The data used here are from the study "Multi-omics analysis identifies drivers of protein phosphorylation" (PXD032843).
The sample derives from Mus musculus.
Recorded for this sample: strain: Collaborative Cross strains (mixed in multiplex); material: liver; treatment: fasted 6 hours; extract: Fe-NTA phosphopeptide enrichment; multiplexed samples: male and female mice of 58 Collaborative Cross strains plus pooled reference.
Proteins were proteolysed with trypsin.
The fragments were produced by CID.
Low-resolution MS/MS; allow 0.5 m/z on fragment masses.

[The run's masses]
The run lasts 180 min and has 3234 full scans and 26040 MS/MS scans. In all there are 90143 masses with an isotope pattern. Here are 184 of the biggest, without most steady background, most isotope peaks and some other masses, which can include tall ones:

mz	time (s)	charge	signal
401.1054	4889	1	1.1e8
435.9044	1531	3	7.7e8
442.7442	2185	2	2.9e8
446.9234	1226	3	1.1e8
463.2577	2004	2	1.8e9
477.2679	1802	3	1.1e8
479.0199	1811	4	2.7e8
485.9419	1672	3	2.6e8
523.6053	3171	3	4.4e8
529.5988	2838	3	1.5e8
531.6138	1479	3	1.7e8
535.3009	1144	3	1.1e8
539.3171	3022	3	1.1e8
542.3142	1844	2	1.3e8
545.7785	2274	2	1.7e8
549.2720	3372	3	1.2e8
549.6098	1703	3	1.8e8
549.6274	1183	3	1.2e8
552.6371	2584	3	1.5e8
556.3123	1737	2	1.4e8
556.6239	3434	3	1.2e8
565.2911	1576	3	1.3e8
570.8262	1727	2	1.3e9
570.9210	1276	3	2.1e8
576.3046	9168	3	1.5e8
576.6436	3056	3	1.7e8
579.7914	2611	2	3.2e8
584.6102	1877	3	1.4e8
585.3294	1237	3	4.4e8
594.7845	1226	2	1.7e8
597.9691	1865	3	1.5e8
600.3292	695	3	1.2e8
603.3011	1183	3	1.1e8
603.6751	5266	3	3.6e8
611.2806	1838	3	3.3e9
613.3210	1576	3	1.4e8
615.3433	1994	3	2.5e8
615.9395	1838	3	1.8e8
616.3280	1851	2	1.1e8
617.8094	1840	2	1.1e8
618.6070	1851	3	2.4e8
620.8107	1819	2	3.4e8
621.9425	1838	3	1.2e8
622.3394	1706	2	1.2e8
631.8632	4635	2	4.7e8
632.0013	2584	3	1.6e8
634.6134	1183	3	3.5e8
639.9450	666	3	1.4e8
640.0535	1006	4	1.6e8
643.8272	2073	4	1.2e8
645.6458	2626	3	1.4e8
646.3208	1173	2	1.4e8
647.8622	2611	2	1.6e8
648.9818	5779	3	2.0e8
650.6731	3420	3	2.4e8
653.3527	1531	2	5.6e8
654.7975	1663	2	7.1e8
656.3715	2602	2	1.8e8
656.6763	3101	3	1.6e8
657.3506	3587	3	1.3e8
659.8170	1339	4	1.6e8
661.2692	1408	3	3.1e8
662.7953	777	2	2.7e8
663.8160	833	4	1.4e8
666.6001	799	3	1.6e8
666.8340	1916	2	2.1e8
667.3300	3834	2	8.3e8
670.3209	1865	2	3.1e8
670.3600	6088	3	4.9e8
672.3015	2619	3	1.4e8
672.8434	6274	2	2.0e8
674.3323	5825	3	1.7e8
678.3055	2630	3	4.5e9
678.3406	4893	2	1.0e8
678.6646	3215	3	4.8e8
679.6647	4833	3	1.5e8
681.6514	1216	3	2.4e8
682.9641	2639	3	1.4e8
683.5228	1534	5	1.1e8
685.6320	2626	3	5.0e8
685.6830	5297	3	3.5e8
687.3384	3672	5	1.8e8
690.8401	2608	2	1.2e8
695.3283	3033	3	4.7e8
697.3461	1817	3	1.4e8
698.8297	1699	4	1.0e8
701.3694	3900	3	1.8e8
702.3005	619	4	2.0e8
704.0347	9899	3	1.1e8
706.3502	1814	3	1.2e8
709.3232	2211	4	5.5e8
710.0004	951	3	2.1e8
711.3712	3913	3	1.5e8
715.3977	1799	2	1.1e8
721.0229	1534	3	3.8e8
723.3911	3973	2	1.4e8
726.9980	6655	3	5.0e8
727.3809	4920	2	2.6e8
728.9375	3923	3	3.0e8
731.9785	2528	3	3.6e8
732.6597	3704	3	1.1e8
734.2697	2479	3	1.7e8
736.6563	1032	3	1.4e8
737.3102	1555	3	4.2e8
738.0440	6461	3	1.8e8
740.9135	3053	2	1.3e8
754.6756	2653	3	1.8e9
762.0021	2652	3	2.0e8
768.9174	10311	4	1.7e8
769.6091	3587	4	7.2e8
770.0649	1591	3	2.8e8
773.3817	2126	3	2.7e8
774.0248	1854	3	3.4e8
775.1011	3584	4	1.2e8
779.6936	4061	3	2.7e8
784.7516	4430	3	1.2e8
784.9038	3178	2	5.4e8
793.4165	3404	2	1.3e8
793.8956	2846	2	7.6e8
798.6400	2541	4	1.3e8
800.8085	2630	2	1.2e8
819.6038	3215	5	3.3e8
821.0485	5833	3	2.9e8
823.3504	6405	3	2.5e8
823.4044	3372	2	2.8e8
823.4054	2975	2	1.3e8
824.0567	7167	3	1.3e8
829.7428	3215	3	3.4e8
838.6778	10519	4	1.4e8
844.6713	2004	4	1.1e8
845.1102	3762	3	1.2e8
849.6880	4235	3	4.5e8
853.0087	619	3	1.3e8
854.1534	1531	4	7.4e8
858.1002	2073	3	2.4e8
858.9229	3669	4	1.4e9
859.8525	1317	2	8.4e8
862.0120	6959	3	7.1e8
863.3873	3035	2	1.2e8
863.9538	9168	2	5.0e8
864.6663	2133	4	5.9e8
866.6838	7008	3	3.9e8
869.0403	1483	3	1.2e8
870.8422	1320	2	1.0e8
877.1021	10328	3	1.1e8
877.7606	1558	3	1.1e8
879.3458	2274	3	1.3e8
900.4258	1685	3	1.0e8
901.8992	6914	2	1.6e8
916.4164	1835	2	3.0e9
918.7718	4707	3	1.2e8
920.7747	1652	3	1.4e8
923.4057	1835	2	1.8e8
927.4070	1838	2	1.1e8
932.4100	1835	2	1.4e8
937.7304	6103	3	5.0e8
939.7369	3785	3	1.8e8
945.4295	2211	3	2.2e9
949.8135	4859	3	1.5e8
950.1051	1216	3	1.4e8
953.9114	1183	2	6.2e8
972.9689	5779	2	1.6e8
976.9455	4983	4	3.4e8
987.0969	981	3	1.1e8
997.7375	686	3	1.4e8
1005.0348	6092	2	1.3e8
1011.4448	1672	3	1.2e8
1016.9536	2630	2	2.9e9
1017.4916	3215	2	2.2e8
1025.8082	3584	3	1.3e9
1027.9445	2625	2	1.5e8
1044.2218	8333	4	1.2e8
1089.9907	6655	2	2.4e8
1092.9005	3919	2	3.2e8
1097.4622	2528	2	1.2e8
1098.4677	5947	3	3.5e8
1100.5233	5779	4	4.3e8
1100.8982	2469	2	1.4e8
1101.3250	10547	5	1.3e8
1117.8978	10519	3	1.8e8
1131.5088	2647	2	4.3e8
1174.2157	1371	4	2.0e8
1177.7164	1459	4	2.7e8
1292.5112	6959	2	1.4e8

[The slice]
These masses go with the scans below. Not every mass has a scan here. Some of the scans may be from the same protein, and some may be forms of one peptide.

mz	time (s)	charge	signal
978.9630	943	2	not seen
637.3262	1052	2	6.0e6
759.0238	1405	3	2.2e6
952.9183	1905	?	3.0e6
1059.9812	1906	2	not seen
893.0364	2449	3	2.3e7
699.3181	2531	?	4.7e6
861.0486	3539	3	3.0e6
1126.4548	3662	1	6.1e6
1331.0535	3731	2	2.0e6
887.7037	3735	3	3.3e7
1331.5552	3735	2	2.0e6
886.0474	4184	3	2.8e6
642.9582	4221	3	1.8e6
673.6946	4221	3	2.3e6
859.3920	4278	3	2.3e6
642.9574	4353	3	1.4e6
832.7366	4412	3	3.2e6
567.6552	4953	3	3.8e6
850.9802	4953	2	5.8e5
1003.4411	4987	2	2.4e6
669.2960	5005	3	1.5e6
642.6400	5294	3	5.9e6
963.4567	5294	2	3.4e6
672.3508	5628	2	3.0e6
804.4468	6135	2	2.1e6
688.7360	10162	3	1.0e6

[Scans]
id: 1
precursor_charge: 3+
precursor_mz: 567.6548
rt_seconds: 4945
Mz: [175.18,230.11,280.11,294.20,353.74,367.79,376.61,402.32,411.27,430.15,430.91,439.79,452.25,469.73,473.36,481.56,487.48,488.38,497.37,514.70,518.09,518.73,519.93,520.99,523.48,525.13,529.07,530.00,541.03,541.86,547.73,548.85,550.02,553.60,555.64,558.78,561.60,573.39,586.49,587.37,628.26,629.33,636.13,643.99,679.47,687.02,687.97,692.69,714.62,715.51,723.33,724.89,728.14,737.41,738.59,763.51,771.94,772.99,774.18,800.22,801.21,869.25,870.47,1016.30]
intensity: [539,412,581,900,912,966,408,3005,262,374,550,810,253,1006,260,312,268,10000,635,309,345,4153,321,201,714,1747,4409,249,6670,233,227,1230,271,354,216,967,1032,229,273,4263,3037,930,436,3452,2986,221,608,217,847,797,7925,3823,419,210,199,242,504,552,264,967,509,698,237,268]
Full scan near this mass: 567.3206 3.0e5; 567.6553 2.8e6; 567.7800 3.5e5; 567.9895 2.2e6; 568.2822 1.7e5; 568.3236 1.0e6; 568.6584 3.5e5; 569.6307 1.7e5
Ion assignments: 430.15 = y4, 529.07 = y5 +V, 628.26 = y6 +V, 800.22 = y8 +GD, 294.20 = b1++ +(tmt)-K(tmt), 367.79 = b2++ +F, 692.69 = b8++, 869.25 = y9-H3PO4, 1016.30 = y10-H3PO4, 548.85 = y10-H2O++, 402.32 = b3-H3PO4++, 430.91 = b4-H3PO4++, 488.38 = b5-H3PO4++, 643.99 = b8-H3PO4++, 679.47 = b9-H3PO4++, 714.62 = b10-H3PO4++, 587.37 = b1 or b7-H3PO4++, 561.60 = precursor-H2O+++, 530.00 = y5 M+1, 629.33 = y6 M+1, 801.21 = y8 M+1
Rank 1: (tmt)-K(tmt)FS(ph)GDVVLAAR, probable

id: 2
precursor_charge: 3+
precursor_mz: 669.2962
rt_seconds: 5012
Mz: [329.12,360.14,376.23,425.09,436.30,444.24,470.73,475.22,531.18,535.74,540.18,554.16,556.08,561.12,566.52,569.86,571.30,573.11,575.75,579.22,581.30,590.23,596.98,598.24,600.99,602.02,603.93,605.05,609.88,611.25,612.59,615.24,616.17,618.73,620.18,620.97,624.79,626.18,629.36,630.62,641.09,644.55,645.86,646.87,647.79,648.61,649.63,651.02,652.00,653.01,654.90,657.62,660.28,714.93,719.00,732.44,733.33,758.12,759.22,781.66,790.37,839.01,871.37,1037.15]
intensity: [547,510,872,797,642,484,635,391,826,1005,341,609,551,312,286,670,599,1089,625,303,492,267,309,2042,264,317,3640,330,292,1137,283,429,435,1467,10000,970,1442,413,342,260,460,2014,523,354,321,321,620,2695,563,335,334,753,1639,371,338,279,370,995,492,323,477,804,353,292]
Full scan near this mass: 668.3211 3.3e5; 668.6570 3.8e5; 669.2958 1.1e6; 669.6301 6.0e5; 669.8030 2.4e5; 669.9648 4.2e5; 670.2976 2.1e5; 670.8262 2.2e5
Ion assignments: 329.12 = y3 +GPR, 444.24 = y4 +D, 573.11 = y5 +E, 624.79 = y10++, 531.18 = b3 +(tmt)-DSV, 758.12 = b5 +IN, 871.37 = b6 +L, 535.74 = b8-H3PO4++, 618.73 = b9-H3PO4++, 839.01 = y7 or b12++, 759.22 = b5 M+1
Rank 1: (tmt)-DSVINLS(ph)ES(ph)VEDGPR, confident

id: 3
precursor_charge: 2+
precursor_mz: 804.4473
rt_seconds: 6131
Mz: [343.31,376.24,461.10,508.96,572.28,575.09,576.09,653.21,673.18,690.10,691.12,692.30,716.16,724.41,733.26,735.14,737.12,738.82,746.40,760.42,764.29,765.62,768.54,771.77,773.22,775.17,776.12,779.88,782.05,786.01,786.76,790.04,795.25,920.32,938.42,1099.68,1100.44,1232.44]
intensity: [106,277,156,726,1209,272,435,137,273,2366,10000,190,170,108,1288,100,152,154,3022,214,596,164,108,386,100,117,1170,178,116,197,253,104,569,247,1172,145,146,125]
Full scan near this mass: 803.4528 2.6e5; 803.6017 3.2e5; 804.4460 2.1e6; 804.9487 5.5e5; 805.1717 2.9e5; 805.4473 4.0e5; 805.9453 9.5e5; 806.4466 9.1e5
Ion assignments: 376.24 = y1 +K(tmt), 572.28 = y3 +PV, 938.42 = b6-H3PO4 or y6-NH3, 795.25 = precursor-H2O++
Rank 1: (tmt)-IFYTTT(ph)PVK(tmt), unlikely; alternatively (tmt)-IFYT(ph)TTPVK(tmt), unlikely; alternatively (tmt)-IFYTT(ph)TPVK(tmt), unlikely; alternatively (tmt)-IFY(ph)TTTPVK(tmt), unlikely

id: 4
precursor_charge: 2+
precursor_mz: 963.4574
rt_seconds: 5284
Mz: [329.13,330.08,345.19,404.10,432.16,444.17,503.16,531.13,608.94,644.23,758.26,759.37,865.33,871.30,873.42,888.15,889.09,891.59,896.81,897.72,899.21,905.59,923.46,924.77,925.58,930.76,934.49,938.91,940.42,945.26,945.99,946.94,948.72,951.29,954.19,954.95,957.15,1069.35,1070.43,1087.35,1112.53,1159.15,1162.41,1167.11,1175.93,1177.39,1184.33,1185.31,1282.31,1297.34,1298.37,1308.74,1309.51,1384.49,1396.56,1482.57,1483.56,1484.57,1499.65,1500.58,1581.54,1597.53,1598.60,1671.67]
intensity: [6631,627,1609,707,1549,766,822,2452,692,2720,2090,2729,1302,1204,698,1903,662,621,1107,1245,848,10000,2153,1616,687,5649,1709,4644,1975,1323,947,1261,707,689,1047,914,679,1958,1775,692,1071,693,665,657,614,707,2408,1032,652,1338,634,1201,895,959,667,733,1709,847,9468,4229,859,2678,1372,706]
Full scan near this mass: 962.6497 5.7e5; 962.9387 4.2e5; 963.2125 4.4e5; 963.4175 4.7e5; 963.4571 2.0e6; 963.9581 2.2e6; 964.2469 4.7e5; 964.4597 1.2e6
Compared with scan 2, the neutral mass is about 79.97 Da lighter. The peaks in common include that scan's b3, b5, b6, y3 and y4.
Ion assignments: 329.13 = y3 +GPR, 444.17 = y4 +D, 759.37 = y7 +SVE, 888.15 = y8 +E, 1282.31 = y11 +NLS(ph), 1581.54 = y14 +SVI, 345.19 = b1 +(tmt)-D, 432.16 = b2 +S, 531.13 = b3 +V, 644.23 = b4 +I, 758.26 = b5 +N, 871.30 = b6 +L, 1482.57 = b11, 1597.53 = b12 +D, 957.15 = y9-H3PO4, 1184.33 = y11-H3PO4, 1297.34 = y12-H3PO4, 1396.56 = y13-H3PO4, 1483.56 = y14-H3PO4, 940.42 = b7-H3PO4, 1069.35 = b8-H3PO4, 1384.49 = b11-H3PO4, 1499.65 = b12-H3PO4, 404.10 = a2, 503.16 = a3, 954.19 = precursor-H2O++, 889.09 = y8 M+1, 1185.31 = y11-H3PO4 M+1, 1298.37 = y12-H3PO4 M+1, 1484.57 = y14-H3PO4 M+1, 1500.58 = b12-H3PO4 M+1, 1598.60 = b12 M+1
Rank 1: (tmt)-DSVINLS(ph)ESVEDGPR, probable; alternatively (tmt)-DSVINLSES(ph)VEDGPR, unlikely

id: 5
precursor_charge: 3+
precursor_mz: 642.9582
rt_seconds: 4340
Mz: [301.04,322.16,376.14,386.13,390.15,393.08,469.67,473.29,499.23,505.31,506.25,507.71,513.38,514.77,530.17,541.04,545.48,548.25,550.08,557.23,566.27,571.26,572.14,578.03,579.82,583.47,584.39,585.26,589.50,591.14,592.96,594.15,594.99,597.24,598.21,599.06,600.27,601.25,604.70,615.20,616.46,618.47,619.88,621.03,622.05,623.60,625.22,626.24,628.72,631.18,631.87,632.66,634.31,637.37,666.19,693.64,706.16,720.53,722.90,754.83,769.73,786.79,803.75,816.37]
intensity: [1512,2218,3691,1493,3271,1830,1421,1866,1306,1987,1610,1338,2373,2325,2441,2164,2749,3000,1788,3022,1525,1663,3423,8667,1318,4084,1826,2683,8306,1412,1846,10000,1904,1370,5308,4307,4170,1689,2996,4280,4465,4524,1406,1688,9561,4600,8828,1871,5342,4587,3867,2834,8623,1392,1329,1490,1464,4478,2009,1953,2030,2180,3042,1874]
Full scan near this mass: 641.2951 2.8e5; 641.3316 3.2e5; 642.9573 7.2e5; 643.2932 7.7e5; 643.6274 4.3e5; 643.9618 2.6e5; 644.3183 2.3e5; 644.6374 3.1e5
Ion assignments: 390.15 = y3 +SQR, 469.67 = y8++, 513.38 = y9++ +S, 557.23 = y10++ +S, 631.18 = b3 +(tmt)-SFS(ph), 615.20 = b10-H3PO4++, 720.53 = b12-H3PO4++
Rank 1: (tmt)-SFS(ph)LASSGNS(ph)PISQR, unlikely; alternatively (tmt)-SFS(ph)LAS(ph)SGNSPISQR, unlikely; alternatively (tmt)-SFS(ph)LASS(ph)GNSPISQR, unlikely; alternatively (tmt)-S(ph)FSLASSGNS(ph)PISQR, unlikely

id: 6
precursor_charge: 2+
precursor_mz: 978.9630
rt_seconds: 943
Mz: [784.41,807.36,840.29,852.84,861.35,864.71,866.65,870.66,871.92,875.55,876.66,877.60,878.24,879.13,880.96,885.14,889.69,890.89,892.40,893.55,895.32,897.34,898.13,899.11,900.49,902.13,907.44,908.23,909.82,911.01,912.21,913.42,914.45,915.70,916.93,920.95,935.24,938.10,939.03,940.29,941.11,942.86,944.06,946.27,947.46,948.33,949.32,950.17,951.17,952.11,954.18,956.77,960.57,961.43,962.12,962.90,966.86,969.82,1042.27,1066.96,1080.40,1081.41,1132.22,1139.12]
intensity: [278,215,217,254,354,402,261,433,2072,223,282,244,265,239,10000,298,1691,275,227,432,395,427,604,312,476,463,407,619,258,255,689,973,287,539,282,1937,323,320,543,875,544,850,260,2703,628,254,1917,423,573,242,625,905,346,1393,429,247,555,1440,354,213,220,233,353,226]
Ion assignments: 940.29 = y9-H3PO4, 969.82 = precursor-H2O++, 941.11 = y9-H3PO4 M+1
Rank 1: (tmt)-M(ox)SPARMS(ph)PARMSPGR, unlikely; alternatively (tmt)-M(ox)SPARMSPARMS(ph)PGR, unlikely; alternatively (tmt)-MSPARMS(ph)PARM(ox)SPGR, unlikely; alternatively (tmt)-M(ox)S(ph)PARMSPARMSPGR, unlikely

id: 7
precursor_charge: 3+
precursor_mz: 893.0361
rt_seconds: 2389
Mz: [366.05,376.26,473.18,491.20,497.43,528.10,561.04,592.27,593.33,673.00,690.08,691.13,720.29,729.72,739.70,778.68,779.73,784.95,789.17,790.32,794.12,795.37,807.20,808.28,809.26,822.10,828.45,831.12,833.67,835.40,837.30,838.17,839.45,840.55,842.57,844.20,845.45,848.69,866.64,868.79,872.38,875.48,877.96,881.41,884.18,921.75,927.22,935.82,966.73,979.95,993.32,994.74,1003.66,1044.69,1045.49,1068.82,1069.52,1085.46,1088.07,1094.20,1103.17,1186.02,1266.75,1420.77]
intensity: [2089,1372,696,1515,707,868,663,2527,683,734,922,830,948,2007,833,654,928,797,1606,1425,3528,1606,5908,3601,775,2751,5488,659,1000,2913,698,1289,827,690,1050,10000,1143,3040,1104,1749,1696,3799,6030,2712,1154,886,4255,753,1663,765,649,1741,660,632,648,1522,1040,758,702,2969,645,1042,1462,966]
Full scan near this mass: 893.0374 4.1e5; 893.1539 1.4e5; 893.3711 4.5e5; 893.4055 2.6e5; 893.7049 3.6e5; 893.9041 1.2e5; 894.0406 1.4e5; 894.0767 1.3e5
Ion assignments: 376.26 = y1 +K(tmt), 491.20 = y2 +D, 592.27 = y3 +T, 720.29 = y4 +Q, 807.20 = y5 +S, 993.32 = y7 +SV, 497.43 = y7++, 842.57 = b12++, 935.82 = b14++ +SV, 794.12 = b12-H3PO4++, 833.67 = b12-H2O++, 837.30 = b13-H3PO4++, 994.74 = y15++ or b16-H3PO4++, 1094.20 = y17++ or b17++, 593.33 = y3 M+1, 808.28 = y5 M+1
Rank 1: (tmt)-M(ox)LAES(ph)DDS(ph)GDEESVSQTDK(tmt), probable; alternatively (tmt)-M(ox)LAES(ph)DDSGDEES(ph)VSQTDK(tmt), unlikely

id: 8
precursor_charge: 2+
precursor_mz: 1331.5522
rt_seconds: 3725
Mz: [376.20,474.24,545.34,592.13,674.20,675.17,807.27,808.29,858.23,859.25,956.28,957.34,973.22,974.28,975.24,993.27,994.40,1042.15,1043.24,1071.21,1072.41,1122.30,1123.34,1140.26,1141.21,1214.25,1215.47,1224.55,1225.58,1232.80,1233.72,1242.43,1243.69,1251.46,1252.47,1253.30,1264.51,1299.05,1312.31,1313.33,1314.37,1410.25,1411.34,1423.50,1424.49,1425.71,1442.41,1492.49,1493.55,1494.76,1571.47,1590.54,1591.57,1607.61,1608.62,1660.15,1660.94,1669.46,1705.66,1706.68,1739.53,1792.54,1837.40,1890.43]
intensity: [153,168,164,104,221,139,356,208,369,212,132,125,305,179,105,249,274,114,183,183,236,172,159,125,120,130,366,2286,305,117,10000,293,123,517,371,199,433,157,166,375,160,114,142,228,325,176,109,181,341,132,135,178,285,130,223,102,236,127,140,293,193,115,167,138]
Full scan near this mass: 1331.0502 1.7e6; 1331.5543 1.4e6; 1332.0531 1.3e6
Ion assignments: 807.27 = y5, 993.27 = y7 +SV, 1251.46 = y9 +EE, 1423.50 = y11 +GD, 994.40 = y15++, 674.20 = b4, 1492.49 = y12-H3PO4, 1607.61 = y13-H3PO4, 858.23 = b6-H3PO4, 973.22 = b7-H3PO4, 1140.26 = b8-H3PO4, 1312.31 = b10-H3PO4, 808.29 = y5 M+1, 859.25 = b6-H3PO4 M+1, 974.28 = b7-H3PO4 M+1, 1252.47 = y9 M+1
Rank 1: (tmt)-MLAES(ph)DDS(ph)GDEESVSQTDK(tmt) with an M+1 precursor, confident

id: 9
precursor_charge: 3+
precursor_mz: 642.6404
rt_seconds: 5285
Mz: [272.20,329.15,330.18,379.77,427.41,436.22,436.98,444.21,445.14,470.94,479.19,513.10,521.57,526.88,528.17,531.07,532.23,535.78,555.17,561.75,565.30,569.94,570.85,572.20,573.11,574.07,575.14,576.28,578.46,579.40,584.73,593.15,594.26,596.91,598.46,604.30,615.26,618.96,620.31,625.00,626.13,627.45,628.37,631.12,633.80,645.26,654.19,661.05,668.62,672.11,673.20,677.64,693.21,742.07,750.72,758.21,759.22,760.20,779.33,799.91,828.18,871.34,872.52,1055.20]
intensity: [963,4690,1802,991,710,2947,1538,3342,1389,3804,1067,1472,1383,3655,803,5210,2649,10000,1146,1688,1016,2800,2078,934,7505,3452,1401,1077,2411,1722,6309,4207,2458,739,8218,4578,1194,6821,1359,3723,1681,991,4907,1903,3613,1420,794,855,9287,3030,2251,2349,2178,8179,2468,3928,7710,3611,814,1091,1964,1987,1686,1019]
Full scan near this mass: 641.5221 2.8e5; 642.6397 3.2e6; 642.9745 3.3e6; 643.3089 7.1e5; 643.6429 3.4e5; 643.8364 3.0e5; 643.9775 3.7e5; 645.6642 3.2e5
The same neutral mass as scan 4, at another charge and at about the same time. Shared peaks include that scan's b3, b5, b6, y3, y4 and y7.
Ion assignments: 272.20 = y2 +PR, 329.15 = y3 +G, 444.21 = y4 +D, 573.11 = y5 +E, 672.11 = y6 +V, 759.22 = y7 +S, 1055.20 = y9 +S(ph)E, 528.17 = y9++, 531.07 = b3 +(tmt)-DSV, 758.21 = b5 +IN, 871.34 = b6 +L, 677.64 = b10++, 742.07 = b11++ +E, 828.18 = b13++ +DG, 555.17 = y5-H2O, 654.19 = y6-H2O, 479.19 = y9-H3PO4++, 513.10 = b3-H2O, 470.94 = b7-H3PO4++, 535.78 = y10-H3PO4++ or b8-H3PO4++, 584.73 = y10++ or b8++, 445.14 = y4 M+1, 574.07 = y5 M+1, 760.20 = y7 M+1
Rank 1: (tmt)-DSVINLS(ph)ESVEDGPR, probable; alternatively (tmt)-DSVINLSES(ph)VEDGPR, unlikely

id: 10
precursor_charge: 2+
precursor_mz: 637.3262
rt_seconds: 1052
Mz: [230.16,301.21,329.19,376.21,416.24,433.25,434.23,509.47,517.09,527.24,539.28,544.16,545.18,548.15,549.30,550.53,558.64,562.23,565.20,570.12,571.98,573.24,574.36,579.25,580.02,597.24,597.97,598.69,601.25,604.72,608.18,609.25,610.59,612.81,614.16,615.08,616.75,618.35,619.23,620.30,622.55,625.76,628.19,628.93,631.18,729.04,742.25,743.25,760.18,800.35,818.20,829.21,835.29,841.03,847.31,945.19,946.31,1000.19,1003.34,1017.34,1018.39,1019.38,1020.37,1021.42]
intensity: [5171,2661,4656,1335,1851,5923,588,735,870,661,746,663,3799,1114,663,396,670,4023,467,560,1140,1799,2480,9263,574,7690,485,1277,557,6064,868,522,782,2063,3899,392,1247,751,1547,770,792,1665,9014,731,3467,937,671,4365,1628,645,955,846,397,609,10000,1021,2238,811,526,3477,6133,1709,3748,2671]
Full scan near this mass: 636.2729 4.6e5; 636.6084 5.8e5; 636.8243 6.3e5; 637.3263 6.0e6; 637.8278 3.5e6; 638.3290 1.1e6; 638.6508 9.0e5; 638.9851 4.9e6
Ion assignments: 376.21 = y1 +K(tmt), 433.25 = y2 +G, 562.23 = y3 +E, 329.19 = b1 +(tmt)-V, 416.24 = b2 +S, 545.18 = b3 +E, 847.31 = y6-H3PO4, 527.24 = b3-H2O, 743.25 = b5-H3PO4, 800.35 = b6-H3PO4, 301.21 = a1, 628.19 = precursor-H2O++, 434.23 = y2 M+1
Rank 1: (tmt)-VSES(ph)EGK(tmt), confident

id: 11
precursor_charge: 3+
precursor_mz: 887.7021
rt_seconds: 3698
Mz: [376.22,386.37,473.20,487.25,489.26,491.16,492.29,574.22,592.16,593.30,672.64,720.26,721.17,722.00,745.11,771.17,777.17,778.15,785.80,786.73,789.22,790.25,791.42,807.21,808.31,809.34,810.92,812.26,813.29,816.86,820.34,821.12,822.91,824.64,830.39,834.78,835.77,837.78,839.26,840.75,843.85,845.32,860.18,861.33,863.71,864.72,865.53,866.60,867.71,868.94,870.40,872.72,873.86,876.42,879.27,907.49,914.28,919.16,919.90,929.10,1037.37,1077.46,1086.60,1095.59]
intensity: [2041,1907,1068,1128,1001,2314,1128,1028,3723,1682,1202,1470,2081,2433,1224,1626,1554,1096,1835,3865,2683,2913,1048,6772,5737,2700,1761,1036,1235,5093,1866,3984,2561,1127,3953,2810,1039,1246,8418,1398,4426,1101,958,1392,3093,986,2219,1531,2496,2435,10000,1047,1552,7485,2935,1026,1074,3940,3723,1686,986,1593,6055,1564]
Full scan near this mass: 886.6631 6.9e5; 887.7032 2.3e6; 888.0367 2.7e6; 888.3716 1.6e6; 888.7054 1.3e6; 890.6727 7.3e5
Against scan 7, this peptide measures about 16.00 Da lighter. Recurring here: scan 7's y1, y2, y3, y4 and y5. Shifted by that mass, divided by the ion's charge: that scan's b12++ to 834.78.
Ion assignments: 376.22 = y1 +K(tmt), 491.16 = y2 +D, 592.16 = y3 +T, 720.26 = y4 +Q, 807.21 = y5 +S, 834.78 = b12++, 473.20 = y2-H2O, 574.22 = y3-H2O, 790.25 = y5-NH3, 721.17 = b11-H3PO4++, 785.80 = b12-H3PO4++, 593.30 = y3 M+1, 791.42 = y5-NH3 M+1
Rank 1: (tmt)-MLAES(ph)DDS(ph)GDEESVSQTDK(tmt), possible; alternatively (tmt)-MLAESDDS(ph)GDEES(ph)VSQTDK(tmt), unlikely; alternatively (tmt)-MLAESDDSGDEES(ph)VS(ph)QTDK(tmt), unlikely

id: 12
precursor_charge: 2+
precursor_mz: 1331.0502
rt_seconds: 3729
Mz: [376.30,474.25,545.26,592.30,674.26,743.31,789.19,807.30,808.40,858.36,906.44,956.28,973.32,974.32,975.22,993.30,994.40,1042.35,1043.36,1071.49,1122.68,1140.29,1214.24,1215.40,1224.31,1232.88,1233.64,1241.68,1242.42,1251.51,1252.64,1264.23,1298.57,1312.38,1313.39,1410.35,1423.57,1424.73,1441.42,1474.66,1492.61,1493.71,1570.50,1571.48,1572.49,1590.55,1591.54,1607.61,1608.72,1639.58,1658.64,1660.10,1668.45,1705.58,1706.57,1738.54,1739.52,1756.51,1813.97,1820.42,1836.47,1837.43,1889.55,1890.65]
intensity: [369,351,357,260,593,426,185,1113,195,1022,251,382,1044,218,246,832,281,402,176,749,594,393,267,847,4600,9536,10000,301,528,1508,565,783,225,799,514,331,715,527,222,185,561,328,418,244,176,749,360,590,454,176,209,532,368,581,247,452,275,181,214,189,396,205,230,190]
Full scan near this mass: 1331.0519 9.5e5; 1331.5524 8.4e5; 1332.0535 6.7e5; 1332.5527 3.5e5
Relative to scan 7, the neutral mass is about 16.00 Da lighter. Recurring here: that scan's y1, y3, y5 and y7.
Ion assignments: 376.30 = y1 +K(tmt), 592.30 = y3 +TD, 807.30 = y5 +SQ, 906.44 = y6 +V, 993.30 = y7 +S, 1251.51 = y9 +EE, 1423.57 = y11 +GD, 1590.55 = y12 +S(ph), 1705.58 = y13 +D, 545.26 = b3 +(tmt)-MLA, 674.26 = b4 +E, 956.28 = b6 +S(ph)D, 1410.35 = b10, 1668.45 = b12 +EE, 1492.61 = y12-H3PO4, 1607.61 = y13-H3PO4, 1889.55 = y15-H3PO4, 743.31 = b5-H3PO4, 858.36 = b6-H3PO4, 973.32 = b7-H3PO4, 1140.29 = b8-H3PO4, 1312.38 = b10-H3PO4, 1441.42 = b11-H3PO4, 1570.50 = b12-H3PO4, 1756.51 = b14-H3PO4, 1836.47 = b14-H2O, 808.40 = y5 M+1, 974.32 = b7-H3PO4 M+1, 1252.64 = y9 M+1, 1313.39 = b10-H3PO4 M+1, 1424.73 = y11 M+1, 1493.71 = y12-H3PO4 M+1, 1571.48 = b12-H3PO4 M+1, 1591.54 = y12 M+1, 1608.72 = y13-H3PO4 M+1, 1706.57 = y13 M+1, 1837.43 = b14-H2O M+1, 1890.65 = y15-H3PO4 M+1
Rank 1: (tmt)-MLAES(ph)DDS(ph)GDEESVSQTDK(tmt), confident

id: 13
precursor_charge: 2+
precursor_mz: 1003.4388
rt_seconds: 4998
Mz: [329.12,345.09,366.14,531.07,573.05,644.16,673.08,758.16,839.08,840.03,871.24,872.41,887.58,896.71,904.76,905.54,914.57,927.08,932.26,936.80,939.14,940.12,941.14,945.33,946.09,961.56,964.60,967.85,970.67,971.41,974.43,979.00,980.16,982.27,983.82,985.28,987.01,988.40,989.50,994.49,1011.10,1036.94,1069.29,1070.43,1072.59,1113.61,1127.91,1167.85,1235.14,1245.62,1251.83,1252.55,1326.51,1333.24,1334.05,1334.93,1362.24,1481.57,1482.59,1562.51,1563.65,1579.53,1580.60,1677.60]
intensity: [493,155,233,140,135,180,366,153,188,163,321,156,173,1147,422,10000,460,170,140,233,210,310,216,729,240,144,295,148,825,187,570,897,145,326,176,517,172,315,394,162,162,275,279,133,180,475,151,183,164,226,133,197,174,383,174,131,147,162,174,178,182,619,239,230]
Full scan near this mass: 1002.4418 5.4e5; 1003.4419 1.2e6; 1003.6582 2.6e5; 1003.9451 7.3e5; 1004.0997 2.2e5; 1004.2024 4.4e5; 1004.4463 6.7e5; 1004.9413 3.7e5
Ion assignments: 329.12 = y3 +GPR, 1677.60 = b12, 1579.53 = b12-H3PO4, 1580.60 = b12-H3PO4 M+1
Rank 1: (tmt)-DSVINLS(ph)ES(ph)VEDGPR, probable

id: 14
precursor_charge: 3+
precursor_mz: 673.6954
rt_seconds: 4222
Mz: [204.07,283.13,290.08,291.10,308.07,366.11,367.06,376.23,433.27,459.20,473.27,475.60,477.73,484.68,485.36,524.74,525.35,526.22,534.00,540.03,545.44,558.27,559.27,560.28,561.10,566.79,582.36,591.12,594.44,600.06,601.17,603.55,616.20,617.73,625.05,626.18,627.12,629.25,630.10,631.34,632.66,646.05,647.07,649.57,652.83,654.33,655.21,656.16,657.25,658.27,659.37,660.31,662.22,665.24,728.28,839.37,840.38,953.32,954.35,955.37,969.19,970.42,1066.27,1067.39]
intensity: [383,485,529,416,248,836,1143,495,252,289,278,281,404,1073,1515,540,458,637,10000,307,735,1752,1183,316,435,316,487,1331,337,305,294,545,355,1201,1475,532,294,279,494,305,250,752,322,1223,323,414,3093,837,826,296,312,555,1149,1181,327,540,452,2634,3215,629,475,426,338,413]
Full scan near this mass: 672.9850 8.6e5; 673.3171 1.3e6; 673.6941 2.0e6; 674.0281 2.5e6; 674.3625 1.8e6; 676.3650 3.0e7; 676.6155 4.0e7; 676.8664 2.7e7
Ion assignments: 376.23 = y1 +K(tmt), 433.27 = y2 +G, 600.06 = y3 +S(ph), 728.28 = y5 +AG, 485.36 = y8++ +PGS, 534.00 = y9++ +P, 591.12 = y10++ +N, 459.20 = b3 +(tmt)-GAT, 558.27 = b4 +V, 839.37 = b7 +LPA, 953.32 = b8 +N, 484.68 = y9-H3PO4++, 617.73 = y11-NH3++ or y11-H2O++
Rank 1: (tmt)-GATVLPANPPGSAGS(ph)GK(tmt), confident

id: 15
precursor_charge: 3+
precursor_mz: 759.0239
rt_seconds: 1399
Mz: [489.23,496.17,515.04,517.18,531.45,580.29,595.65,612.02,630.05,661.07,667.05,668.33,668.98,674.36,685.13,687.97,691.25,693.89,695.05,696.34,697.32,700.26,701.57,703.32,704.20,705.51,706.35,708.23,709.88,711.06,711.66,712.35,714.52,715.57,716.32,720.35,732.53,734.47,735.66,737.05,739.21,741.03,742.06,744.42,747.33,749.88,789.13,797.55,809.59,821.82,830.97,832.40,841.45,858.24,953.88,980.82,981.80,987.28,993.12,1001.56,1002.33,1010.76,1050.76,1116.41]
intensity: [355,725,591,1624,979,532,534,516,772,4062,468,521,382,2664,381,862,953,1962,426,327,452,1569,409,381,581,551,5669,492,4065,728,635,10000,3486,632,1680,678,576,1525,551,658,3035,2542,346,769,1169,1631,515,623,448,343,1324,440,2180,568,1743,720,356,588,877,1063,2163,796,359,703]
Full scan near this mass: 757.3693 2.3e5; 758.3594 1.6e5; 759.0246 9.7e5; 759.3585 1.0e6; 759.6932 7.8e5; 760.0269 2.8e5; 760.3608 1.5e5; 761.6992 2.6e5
Ion assignments: 1001.56 = y7, 580.29 = y9++ +GT, 517.18 = b3 +(tmt)-TGE, 1116.41 = b8, 531.45 = y9-H3PO4++, 830.97 = y14-H3PO4++, 1002.33 = b16-H3PO4++
Rank 1: (tmt)-TGEPDEEEGTFRSS(ph)IRR, possible; alternatively (tmt)-TGEPDEEEGTFRS(ph)SIRR, unlikely; alternatively (tmt)-TGEPDEEEGT(ph)FRSSIRR, unlikely

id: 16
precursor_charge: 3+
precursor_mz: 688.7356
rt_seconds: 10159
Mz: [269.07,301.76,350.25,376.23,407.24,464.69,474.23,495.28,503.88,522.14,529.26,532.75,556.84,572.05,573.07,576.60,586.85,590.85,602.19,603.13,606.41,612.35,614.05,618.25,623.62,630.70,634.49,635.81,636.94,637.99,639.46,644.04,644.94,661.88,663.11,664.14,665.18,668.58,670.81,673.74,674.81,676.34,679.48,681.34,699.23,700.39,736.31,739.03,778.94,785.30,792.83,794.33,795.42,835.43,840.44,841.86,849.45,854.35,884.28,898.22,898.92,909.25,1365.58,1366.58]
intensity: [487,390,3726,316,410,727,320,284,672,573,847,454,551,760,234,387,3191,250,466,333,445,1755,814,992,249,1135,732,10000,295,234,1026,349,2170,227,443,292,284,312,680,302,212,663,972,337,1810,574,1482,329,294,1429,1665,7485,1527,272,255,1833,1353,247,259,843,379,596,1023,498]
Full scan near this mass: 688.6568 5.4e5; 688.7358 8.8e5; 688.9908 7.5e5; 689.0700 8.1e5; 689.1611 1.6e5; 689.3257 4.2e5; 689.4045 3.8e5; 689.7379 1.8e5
Ion assignments: 376.23 = y1 +K(tmt), 602.19 = y3 +PE, 699.23 = y4 +P, 350.25 = y4++, 503.88 = y7++ +PPL, 635.81 = y9++ +PS(ph), 794.33 = b6, 1365.58 = b11, 840.44 = y14-H3PO4++, 529.26 = b9-H3PO4++, 634.49 = b11-H3PO4++, 586.85 = y9-H3PO4++ or y8++, 618.25 = b10-H2O++ or b10-NH3++, 700.39 = y4 M+1, 795.42 = b6 M+1
Rank 1: (tmt)-GLAPLLPS(ph)PPLPPEK(tmt), confident

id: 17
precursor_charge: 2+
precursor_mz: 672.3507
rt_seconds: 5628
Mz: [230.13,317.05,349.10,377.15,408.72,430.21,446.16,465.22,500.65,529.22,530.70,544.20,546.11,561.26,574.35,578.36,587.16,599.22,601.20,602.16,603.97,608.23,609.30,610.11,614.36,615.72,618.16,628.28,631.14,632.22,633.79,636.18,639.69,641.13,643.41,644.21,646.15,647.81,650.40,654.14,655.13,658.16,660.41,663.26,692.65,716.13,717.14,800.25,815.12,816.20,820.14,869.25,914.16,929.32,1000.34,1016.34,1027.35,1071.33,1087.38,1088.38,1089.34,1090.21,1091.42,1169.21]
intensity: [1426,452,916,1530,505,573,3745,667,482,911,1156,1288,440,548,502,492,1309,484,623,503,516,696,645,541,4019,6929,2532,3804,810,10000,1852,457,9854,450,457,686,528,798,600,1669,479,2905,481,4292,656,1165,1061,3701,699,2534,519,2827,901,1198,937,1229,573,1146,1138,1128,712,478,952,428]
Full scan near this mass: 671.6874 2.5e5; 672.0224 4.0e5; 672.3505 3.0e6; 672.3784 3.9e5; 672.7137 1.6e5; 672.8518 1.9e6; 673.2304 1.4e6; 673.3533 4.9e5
Relative to scan 1, the neutral mass is about 357.26 Da lighter. Recurring here: that scan's y4, y5, y6 and y8.
Ion assignments: 317.05 = y3 +AAR, 430.21 = y4 +L, 529.22 = y5 +V, 628.28 = y6 +V, 800.25 = y8 +GD, 377.15 = b1 +(tmt)-F, 544.20 = b2 +S(ph), 601.20 = b3 +G, 716.13 = b4 +D, 815.12 = b5 +V, 1027.35 = b7 +VL, 869.25 = y9-H3PO4, 446.16 = b2-H3PO4, 618.16 = b4-H3PO4, 816.20 = b6-H3PO4, 929.32 = b7-H3PO4, 1000.34 = b8-H3PO4, 349.10 = a1, 663.26 = precursor-H2O++
Rank 1: (tmt)-FS(ph)GDVVLAAR, confident

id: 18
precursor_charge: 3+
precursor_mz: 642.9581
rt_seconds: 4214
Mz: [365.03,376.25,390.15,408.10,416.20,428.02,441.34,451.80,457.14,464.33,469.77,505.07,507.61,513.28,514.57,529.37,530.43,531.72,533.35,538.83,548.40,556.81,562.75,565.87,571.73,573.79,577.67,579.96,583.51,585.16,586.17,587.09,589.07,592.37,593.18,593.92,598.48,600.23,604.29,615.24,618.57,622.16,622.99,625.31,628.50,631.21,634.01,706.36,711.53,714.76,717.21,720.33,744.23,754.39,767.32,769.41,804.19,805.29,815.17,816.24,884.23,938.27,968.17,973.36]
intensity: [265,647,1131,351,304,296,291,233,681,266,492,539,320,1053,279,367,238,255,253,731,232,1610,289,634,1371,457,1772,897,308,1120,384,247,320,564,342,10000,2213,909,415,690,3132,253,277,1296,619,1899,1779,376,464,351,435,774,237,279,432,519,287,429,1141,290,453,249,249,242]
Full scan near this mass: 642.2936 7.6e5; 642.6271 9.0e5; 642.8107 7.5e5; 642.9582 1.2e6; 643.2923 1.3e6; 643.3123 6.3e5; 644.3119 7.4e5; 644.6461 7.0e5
Ion assignments: 390.15 = y3 +SQR, 600.23 = y5 +PI, 767.32 = y6 +S(ph), 938.27 = y8 +GN, 513.28 = y9++ +S, 556.81 = y10++ +S, 631.21 = b3 +(tmt)-SFS(ph), 744.23 = b4 +L, 815.17 = b5 +A, 571.73 = b9-H2O++, 816.24 = b5 M+1
Rank 1: (tmt)-SFS(ph)LASSGNS(ph)PISQR, likely; alternatively (tmt)-S(ph)FSLASSGNS(ph)PISQR, unlikely

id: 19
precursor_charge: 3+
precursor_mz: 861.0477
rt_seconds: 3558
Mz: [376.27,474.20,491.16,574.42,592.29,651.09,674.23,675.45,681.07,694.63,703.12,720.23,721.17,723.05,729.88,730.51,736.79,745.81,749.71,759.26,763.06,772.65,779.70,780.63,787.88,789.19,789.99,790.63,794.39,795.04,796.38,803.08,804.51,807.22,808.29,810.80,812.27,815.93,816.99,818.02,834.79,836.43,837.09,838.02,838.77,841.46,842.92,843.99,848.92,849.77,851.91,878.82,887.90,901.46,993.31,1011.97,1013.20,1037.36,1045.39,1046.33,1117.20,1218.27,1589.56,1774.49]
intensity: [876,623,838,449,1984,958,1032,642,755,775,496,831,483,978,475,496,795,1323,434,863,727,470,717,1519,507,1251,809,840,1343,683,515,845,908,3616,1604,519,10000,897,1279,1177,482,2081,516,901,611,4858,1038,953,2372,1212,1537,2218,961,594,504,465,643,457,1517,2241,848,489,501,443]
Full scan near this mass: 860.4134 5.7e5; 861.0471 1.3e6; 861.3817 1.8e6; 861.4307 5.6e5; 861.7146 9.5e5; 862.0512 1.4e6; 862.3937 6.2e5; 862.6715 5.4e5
Relative to scan 12, the neutral mass is about 79.96 Da lighter. Recurring here: that scan's b4, y1, y3, y5 and y7.
Ion assignments: 376.27 = y1 +K(tmt), 491.16 = y2 +D, 592.29 = y3 +T, 720.23 = y4 +Q, 807.22 = y5 +S, 993.31 = y7 +SV, 674.23 = b4, 730.51 = b11++, 795.04 = b12++ +E, 838.02 = b13++ +S, 1774.49 = b14 +V, 887.90 = b14++, 804.51 = y13-H3PO4++, 681.07 = b11-H3PO4++, 745.81 = b12-H3PO4++, 878.82 = b14-H2O++, 789.19 = b13-H3PO4++ or y5-H2O, 808.29 = y5 M+1
Rank 1: (tmt)-MLAESDDS(ph)GDEESVSQTDK(tmt), possible; alternatively (tmt)-MLAES(ph)DDSGDEESVSQTDK(tmt), possible

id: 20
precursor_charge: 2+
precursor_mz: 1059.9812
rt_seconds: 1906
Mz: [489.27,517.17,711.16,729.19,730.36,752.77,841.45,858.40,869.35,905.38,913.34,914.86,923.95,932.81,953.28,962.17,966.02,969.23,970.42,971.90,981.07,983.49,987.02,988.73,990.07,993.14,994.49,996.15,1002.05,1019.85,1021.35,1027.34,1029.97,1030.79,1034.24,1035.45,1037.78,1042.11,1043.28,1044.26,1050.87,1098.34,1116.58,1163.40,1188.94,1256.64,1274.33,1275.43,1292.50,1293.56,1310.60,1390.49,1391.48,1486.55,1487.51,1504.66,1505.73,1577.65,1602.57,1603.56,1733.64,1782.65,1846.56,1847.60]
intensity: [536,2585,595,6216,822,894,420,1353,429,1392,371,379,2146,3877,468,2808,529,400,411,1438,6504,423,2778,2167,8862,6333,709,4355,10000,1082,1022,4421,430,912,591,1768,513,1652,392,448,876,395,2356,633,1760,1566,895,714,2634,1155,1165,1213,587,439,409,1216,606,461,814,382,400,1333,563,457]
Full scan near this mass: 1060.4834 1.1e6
Ion assignments: 1390.49 = y11, 1602.57 = y13 +PD, 517.17 = b3 +(tmt)-TGE, 729.19 = b5 +PD, 858.40 = b6 +E, 1116.58 = b8 +EE, 1274.33 = b10 +GT, 1577.65 = b12 +FR, 905.38 = y8-H3PO4, 1163.40 = y10-H3PO4, 1292.50 = y11-H3PO4, 1504.66 = y13-H3PO4, 752.77 = y13-H3PO4++, 711.16 = b5-H2O, 969.23 = b7-H2O, 970.42 = b7-NH3, 1098.34 = b8-H2O, 1256.64 = b10-H2O, 1733.64 = b14-H3PO4, 1846.56 = b15-H3PO4, 923.95 = b15-H3PO4++, 489.27 = a3, 1050.87 = precursor-H2O++, 730.36 = b5 M+1, 1275.43 = b10 M+1, 1293.56 = y11-H3PO4 M+1, 1391.48 = y11 M+1, 1603.56 = y13 M+1, 1847.60 = b15-H3PO4 M+1
Rank 1: (tmt)-TGEPDEEEGTFRSS(ph)IR, possible; alternatively (tmt)-TGEPDEEEGTFRS(ph)SIR, unlikely; alternatively (tmt)-TGEPDEEEGT(ph)FRSSIR, unlikely

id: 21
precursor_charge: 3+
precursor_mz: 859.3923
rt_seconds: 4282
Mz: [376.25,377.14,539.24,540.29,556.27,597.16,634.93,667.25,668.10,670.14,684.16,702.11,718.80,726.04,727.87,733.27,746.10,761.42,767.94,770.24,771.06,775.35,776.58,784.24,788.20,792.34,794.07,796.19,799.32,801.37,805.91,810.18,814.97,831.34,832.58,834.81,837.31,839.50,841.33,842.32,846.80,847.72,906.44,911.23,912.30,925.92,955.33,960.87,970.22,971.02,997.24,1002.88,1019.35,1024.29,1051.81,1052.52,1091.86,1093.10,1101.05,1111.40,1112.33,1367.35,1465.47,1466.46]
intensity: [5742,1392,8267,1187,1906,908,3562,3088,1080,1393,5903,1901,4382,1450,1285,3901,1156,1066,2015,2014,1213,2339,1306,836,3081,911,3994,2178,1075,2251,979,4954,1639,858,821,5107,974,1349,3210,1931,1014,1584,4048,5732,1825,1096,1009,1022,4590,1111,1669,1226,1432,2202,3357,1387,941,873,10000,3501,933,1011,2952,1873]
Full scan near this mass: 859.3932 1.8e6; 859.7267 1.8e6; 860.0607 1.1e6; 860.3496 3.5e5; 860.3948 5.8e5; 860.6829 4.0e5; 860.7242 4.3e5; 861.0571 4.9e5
Ion assignments: 376.25 = y1 +K(tmt), 539.24 = y2 +Y, 667.25 = y3 +Q, 796.19 = y4 +E, 911.23 = y5 +D, 1024.29 = y6 +L, 1111.40 = y7 +S, 556.27 = y7++, 997.24 = b8, 1465.47 = b12, 733.27 = b12++, 955.33 = b16++, 1019.35 = b17++ +Q, 1101.05 = b18++ +Y, 634.93 = b11-H3PO4++, 727.87 = b13-H3PO4++, 767.94 = b13-H2O++, 784.24 = b14-H3PO4++, 906.44 = b16-H3PO4++, 970.22 = b17-H3PO4++, 1051.81 = b18-H3PO4++, 1091.86 = b18-H2O++, 377.14 = y1 M+1, 540.29 = y2 M+1, 668.10 = y3 M+1, 912.30 = y5 M+1, 1112.33 = y7 M+1, 1466.46 = b12 M+1
Rank 1: (tmt)-TGS(ph)NISGASS(ph)DVSLDEQYK(tmt), unlikely; alternatively (tmt)-TGSNIS(ph)GASS(ph)DVSLDEQYK(tmt), unlikely; alternatively (tmt)-T(ph)GSNISGASS(ph)DVSLDEQYK(tmt), unlikely; alternatively (tmt)-TGS(ph)NISGAS(ph)SDVSLDEQYK(tmt), unlikely

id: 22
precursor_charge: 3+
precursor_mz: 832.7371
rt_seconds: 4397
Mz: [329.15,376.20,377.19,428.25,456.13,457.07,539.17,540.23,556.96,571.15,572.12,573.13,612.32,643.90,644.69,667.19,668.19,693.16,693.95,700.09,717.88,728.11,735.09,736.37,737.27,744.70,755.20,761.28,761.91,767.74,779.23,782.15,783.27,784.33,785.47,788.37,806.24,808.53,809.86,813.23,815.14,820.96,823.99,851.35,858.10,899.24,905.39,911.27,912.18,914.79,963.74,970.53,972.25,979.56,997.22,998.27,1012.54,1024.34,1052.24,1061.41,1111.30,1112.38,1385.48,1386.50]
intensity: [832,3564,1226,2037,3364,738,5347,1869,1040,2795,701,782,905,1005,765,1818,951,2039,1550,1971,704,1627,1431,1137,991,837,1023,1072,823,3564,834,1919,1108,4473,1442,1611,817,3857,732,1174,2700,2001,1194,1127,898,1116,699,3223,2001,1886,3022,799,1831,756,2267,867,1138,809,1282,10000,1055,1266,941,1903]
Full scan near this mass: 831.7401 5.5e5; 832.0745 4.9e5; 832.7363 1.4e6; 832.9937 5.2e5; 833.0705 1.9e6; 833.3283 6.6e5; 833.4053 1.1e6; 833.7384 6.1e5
Ion assignments: 376.20 = y1 +K(tmt), 539.17 = y2 +Y, 667.19 = y3 +Q, 911.27 = y5 +DE, 456.13 = y5++, 1024.34 = y6 +L, 1111.30 = y7 +S, 858.10 = y14++, 914.79 = y15++ +I, 782.15 = b5, 997.22 = b8 +SGA, 1385.48 = b12, 693.16 = b12++, 979.56 = b17++, 1061.41 = b18++ +Y, 779.23 = y4-NH3, 905.39 = y15-H2O++, 571.15 = b4-H3PO4, 899.24 = b8-H3PO4, 744.70 = b14-H3PO4++, 784.33 = b14-H2O++, 970.53 = b17-H2O++, 377.19 = y1 M+1, 540.23 = y2 M+1, 572.12 = b4-H3PO4 M+1, 668.19 = y3 M+1, 783.27 = b5 M+1, 912.18 = y5 M+1, 998.27 = b8 M+1
Rank 1: (tmt)-TGS(ph)NISGASSDVSLDEQYK(tmt), possible; alternatively (tmt)-TGSNIS(ph)GASSDVSLDEQYK(tmt), unlikely; alternatively (tmt)-T(ph)GSNISGASSDVSLDEQYK(tmt), unlikely

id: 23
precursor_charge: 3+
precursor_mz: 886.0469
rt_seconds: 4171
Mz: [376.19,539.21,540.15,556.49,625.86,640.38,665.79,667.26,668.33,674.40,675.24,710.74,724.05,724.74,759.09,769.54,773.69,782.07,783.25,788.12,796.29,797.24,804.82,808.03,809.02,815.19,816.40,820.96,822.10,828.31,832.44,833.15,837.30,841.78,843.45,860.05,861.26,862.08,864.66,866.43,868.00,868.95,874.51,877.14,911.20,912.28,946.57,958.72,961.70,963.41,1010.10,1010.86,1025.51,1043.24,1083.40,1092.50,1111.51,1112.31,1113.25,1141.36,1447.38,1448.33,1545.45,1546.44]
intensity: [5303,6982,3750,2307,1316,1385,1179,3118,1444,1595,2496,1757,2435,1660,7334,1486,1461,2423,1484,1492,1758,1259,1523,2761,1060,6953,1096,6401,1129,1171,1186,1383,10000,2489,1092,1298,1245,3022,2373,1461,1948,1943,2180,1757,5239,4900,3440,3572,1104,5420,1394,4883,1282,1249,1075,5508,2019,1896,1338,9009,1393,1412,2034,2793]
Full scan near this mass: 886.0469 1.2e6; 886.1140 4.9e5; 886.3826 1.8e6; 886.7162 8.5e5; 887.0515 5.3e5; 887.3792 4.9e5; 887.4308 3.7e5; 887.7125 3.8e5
Ion assignments: 376.19 = y1 +K(tmt), 539.21 = y2 +Y, 667.26 = y3 +Q, 796.29 = y4 +E, 911.20 = y5 +D, 1111.51 = y7 +SL, 1545.45 = b12, 773.69 = b12++, 1141.36 = b18++, 828.31 = b7-H3PO4, 1447.38 = b12-H3PO4, 946.57 = b16-H3PO4++, 1010.86 = b17-H3PO4++, 724.05 = b11++ or b12-H3PO4++, 668.33 = y3 M+1, 1448.33 = b12-H3PO4 M+1
Rank 1: (tmt)-TGS(ph)NISGAS(ph)S(ph)DVSLDEQYK(tmt), unlikely; alternatively (tmt)-TGSNIS(ph)GAS(ph)S(ph)DVSLDEQYK(tmt), unlikely; alternatively (tmt)-TGS(ph)NIS(ph)GAS(ph)SDVSLDEQYK(tmt), unlikely; alternatively (tmt)-TGS(ph)NIS(ph)GASS(ph)DVSLDEQYK(tmt), unlikely

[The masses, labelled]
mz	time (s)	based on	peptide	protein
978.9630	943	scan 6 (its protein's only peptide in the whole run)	(tmt)-M(ox)SPARMS(ph)PARMSPGR (only a guess)	Ttn, if the peptide is right (rests on one peptide)
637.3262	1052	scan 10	(tmt)-VSES(ph)EGK(tmt)	Osbpl11
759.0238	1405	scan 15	(tmt)-TGEPDEEEGTFRSS(ph)IRR (site uncertain)	Fxyd1
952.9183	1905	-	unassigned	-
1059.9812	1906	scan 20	(tmt)-TGEPDEEEGTFRSS(ph)IR (site uncertain)	Fxyd1
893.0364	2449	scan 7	(tmt)-M(ox)LAES(ph)DDS(ph)GDEESVSQTDK(tmt) (site uncertain)	Osbp
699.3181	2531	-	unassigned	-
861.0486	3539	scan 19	(tmt)-MLAESDDS(ph)GDEESVSQTDK(tmt) (site uncertain)	Osbp
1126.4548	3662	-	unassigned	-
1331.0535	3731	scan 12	(tmt)-MLAES(ph)DDS(ph)GDEESVSQTDK(tmt)	Osbp
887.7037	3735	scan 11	(tmt)-MLAES(ph)DDS(ph)GDEESVSQTDK(tmt) (uncertain)	Osbp, if the peptide is right
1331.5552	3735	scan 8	(tmt)-MLAES(ph)DDS(ph)GDEESVSQTDK(tmt) with an M+1 precursor	Osbp
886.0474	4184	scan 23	(tmt)-TGS(ph)NISGAS(ph)S(ph)DVSLDEQYK(tmt) (only a guess)	Osbp, if the peptide is right
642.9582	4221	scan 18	(tmt)-SFS(ph)LASSGNS(ph)PISQR (site uncertain)	Osbpl11
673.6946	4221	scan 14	(tmt)-GATVLPANPPGSAGS(ph)GK(tmt)	Osbp
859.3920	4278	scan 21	(tmt)-TGS(ph)NISGASS(ph)DVSLDEQYK(tmt) (only a guess)	Osbp, if the peptide is right
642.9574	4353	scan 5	(tmt)-SFS(ph)LASSGNS(ph)PISQR (only a guess)	Osbpl11, if the peptide is right
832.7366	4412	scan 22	(tmt)-TGS(ph)NISGASSDVSLDEQYK(tmt) (site uncertain)	Osbp
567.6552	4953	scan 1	(tmt)-K(tmt)FS(ph)GDVVLAAR	Cbr1
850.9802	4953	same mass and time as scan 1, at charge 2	(tmt)-K(tmt)FS(ph)GDVVLAAR	Cbr1
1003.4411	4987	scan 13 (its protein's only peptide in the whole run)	(tmt)-DSVINLS(ph)ES(ph)VEDGPR	Man2a1 (rests on one peptide)
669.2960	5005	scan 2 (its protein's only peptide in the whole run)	(tmt)-DSVINLS(ph)ES(ph)VEDGPR	Man2a1 (rests on one peptide)
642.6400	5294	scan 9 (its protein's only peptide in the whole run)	(tmt)-DSVINLS(ph)ESVEDGPR (site uncertain)	Man2a1 (rests on one peptide)
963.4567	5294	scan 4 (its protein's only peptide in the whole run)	(tmt)-DSVINLS(ph)ESVEDGPR (site uncertain)	Man2a1 (rests on one peptide)
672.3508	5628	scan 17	(tmt)-FS(ph)GDVVLAAR	Cbr1
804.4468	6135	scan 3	(tmt)-IFYTTT(ph)PVK(tmt) (site uncertain)	Lactb2
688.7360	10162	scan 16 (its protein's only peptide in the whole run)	(tmt)-GLAPLLPS(ph)PPLPPEK(tmt)	Arid5b (rests on one peptide)

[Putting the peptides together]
- Scans 1 and 17: 2 peptides of Carbonyl reductase [NADPH] 1 (Cbr1, P48758). These scans cover residues 28-38 of its 277 residues.
- Scans 7, 8, 12, 14, 19 and 22: 3 peptides of Oxysterol-binding protein 1 (Osbp, Q3B7Z2). These scans cover residues 184-202, 322-338 and 375-393 of its 805 residues. Scans 11, 21 and 23 may belong here too.
- Scans 10 and 18: 2 peptides of Oxysterol-binding protein-related protein 11 (Osbpl11, Q8CI95). These scans cover residues 12-18 and 177-191 of its 751 residues. Scan 5 may belong here too.
- Scans 15 and 20: 2 peptides of Phospholemman (Fxyd1, Q9Z239). These scans cover residues 70-86 of its 92 residues.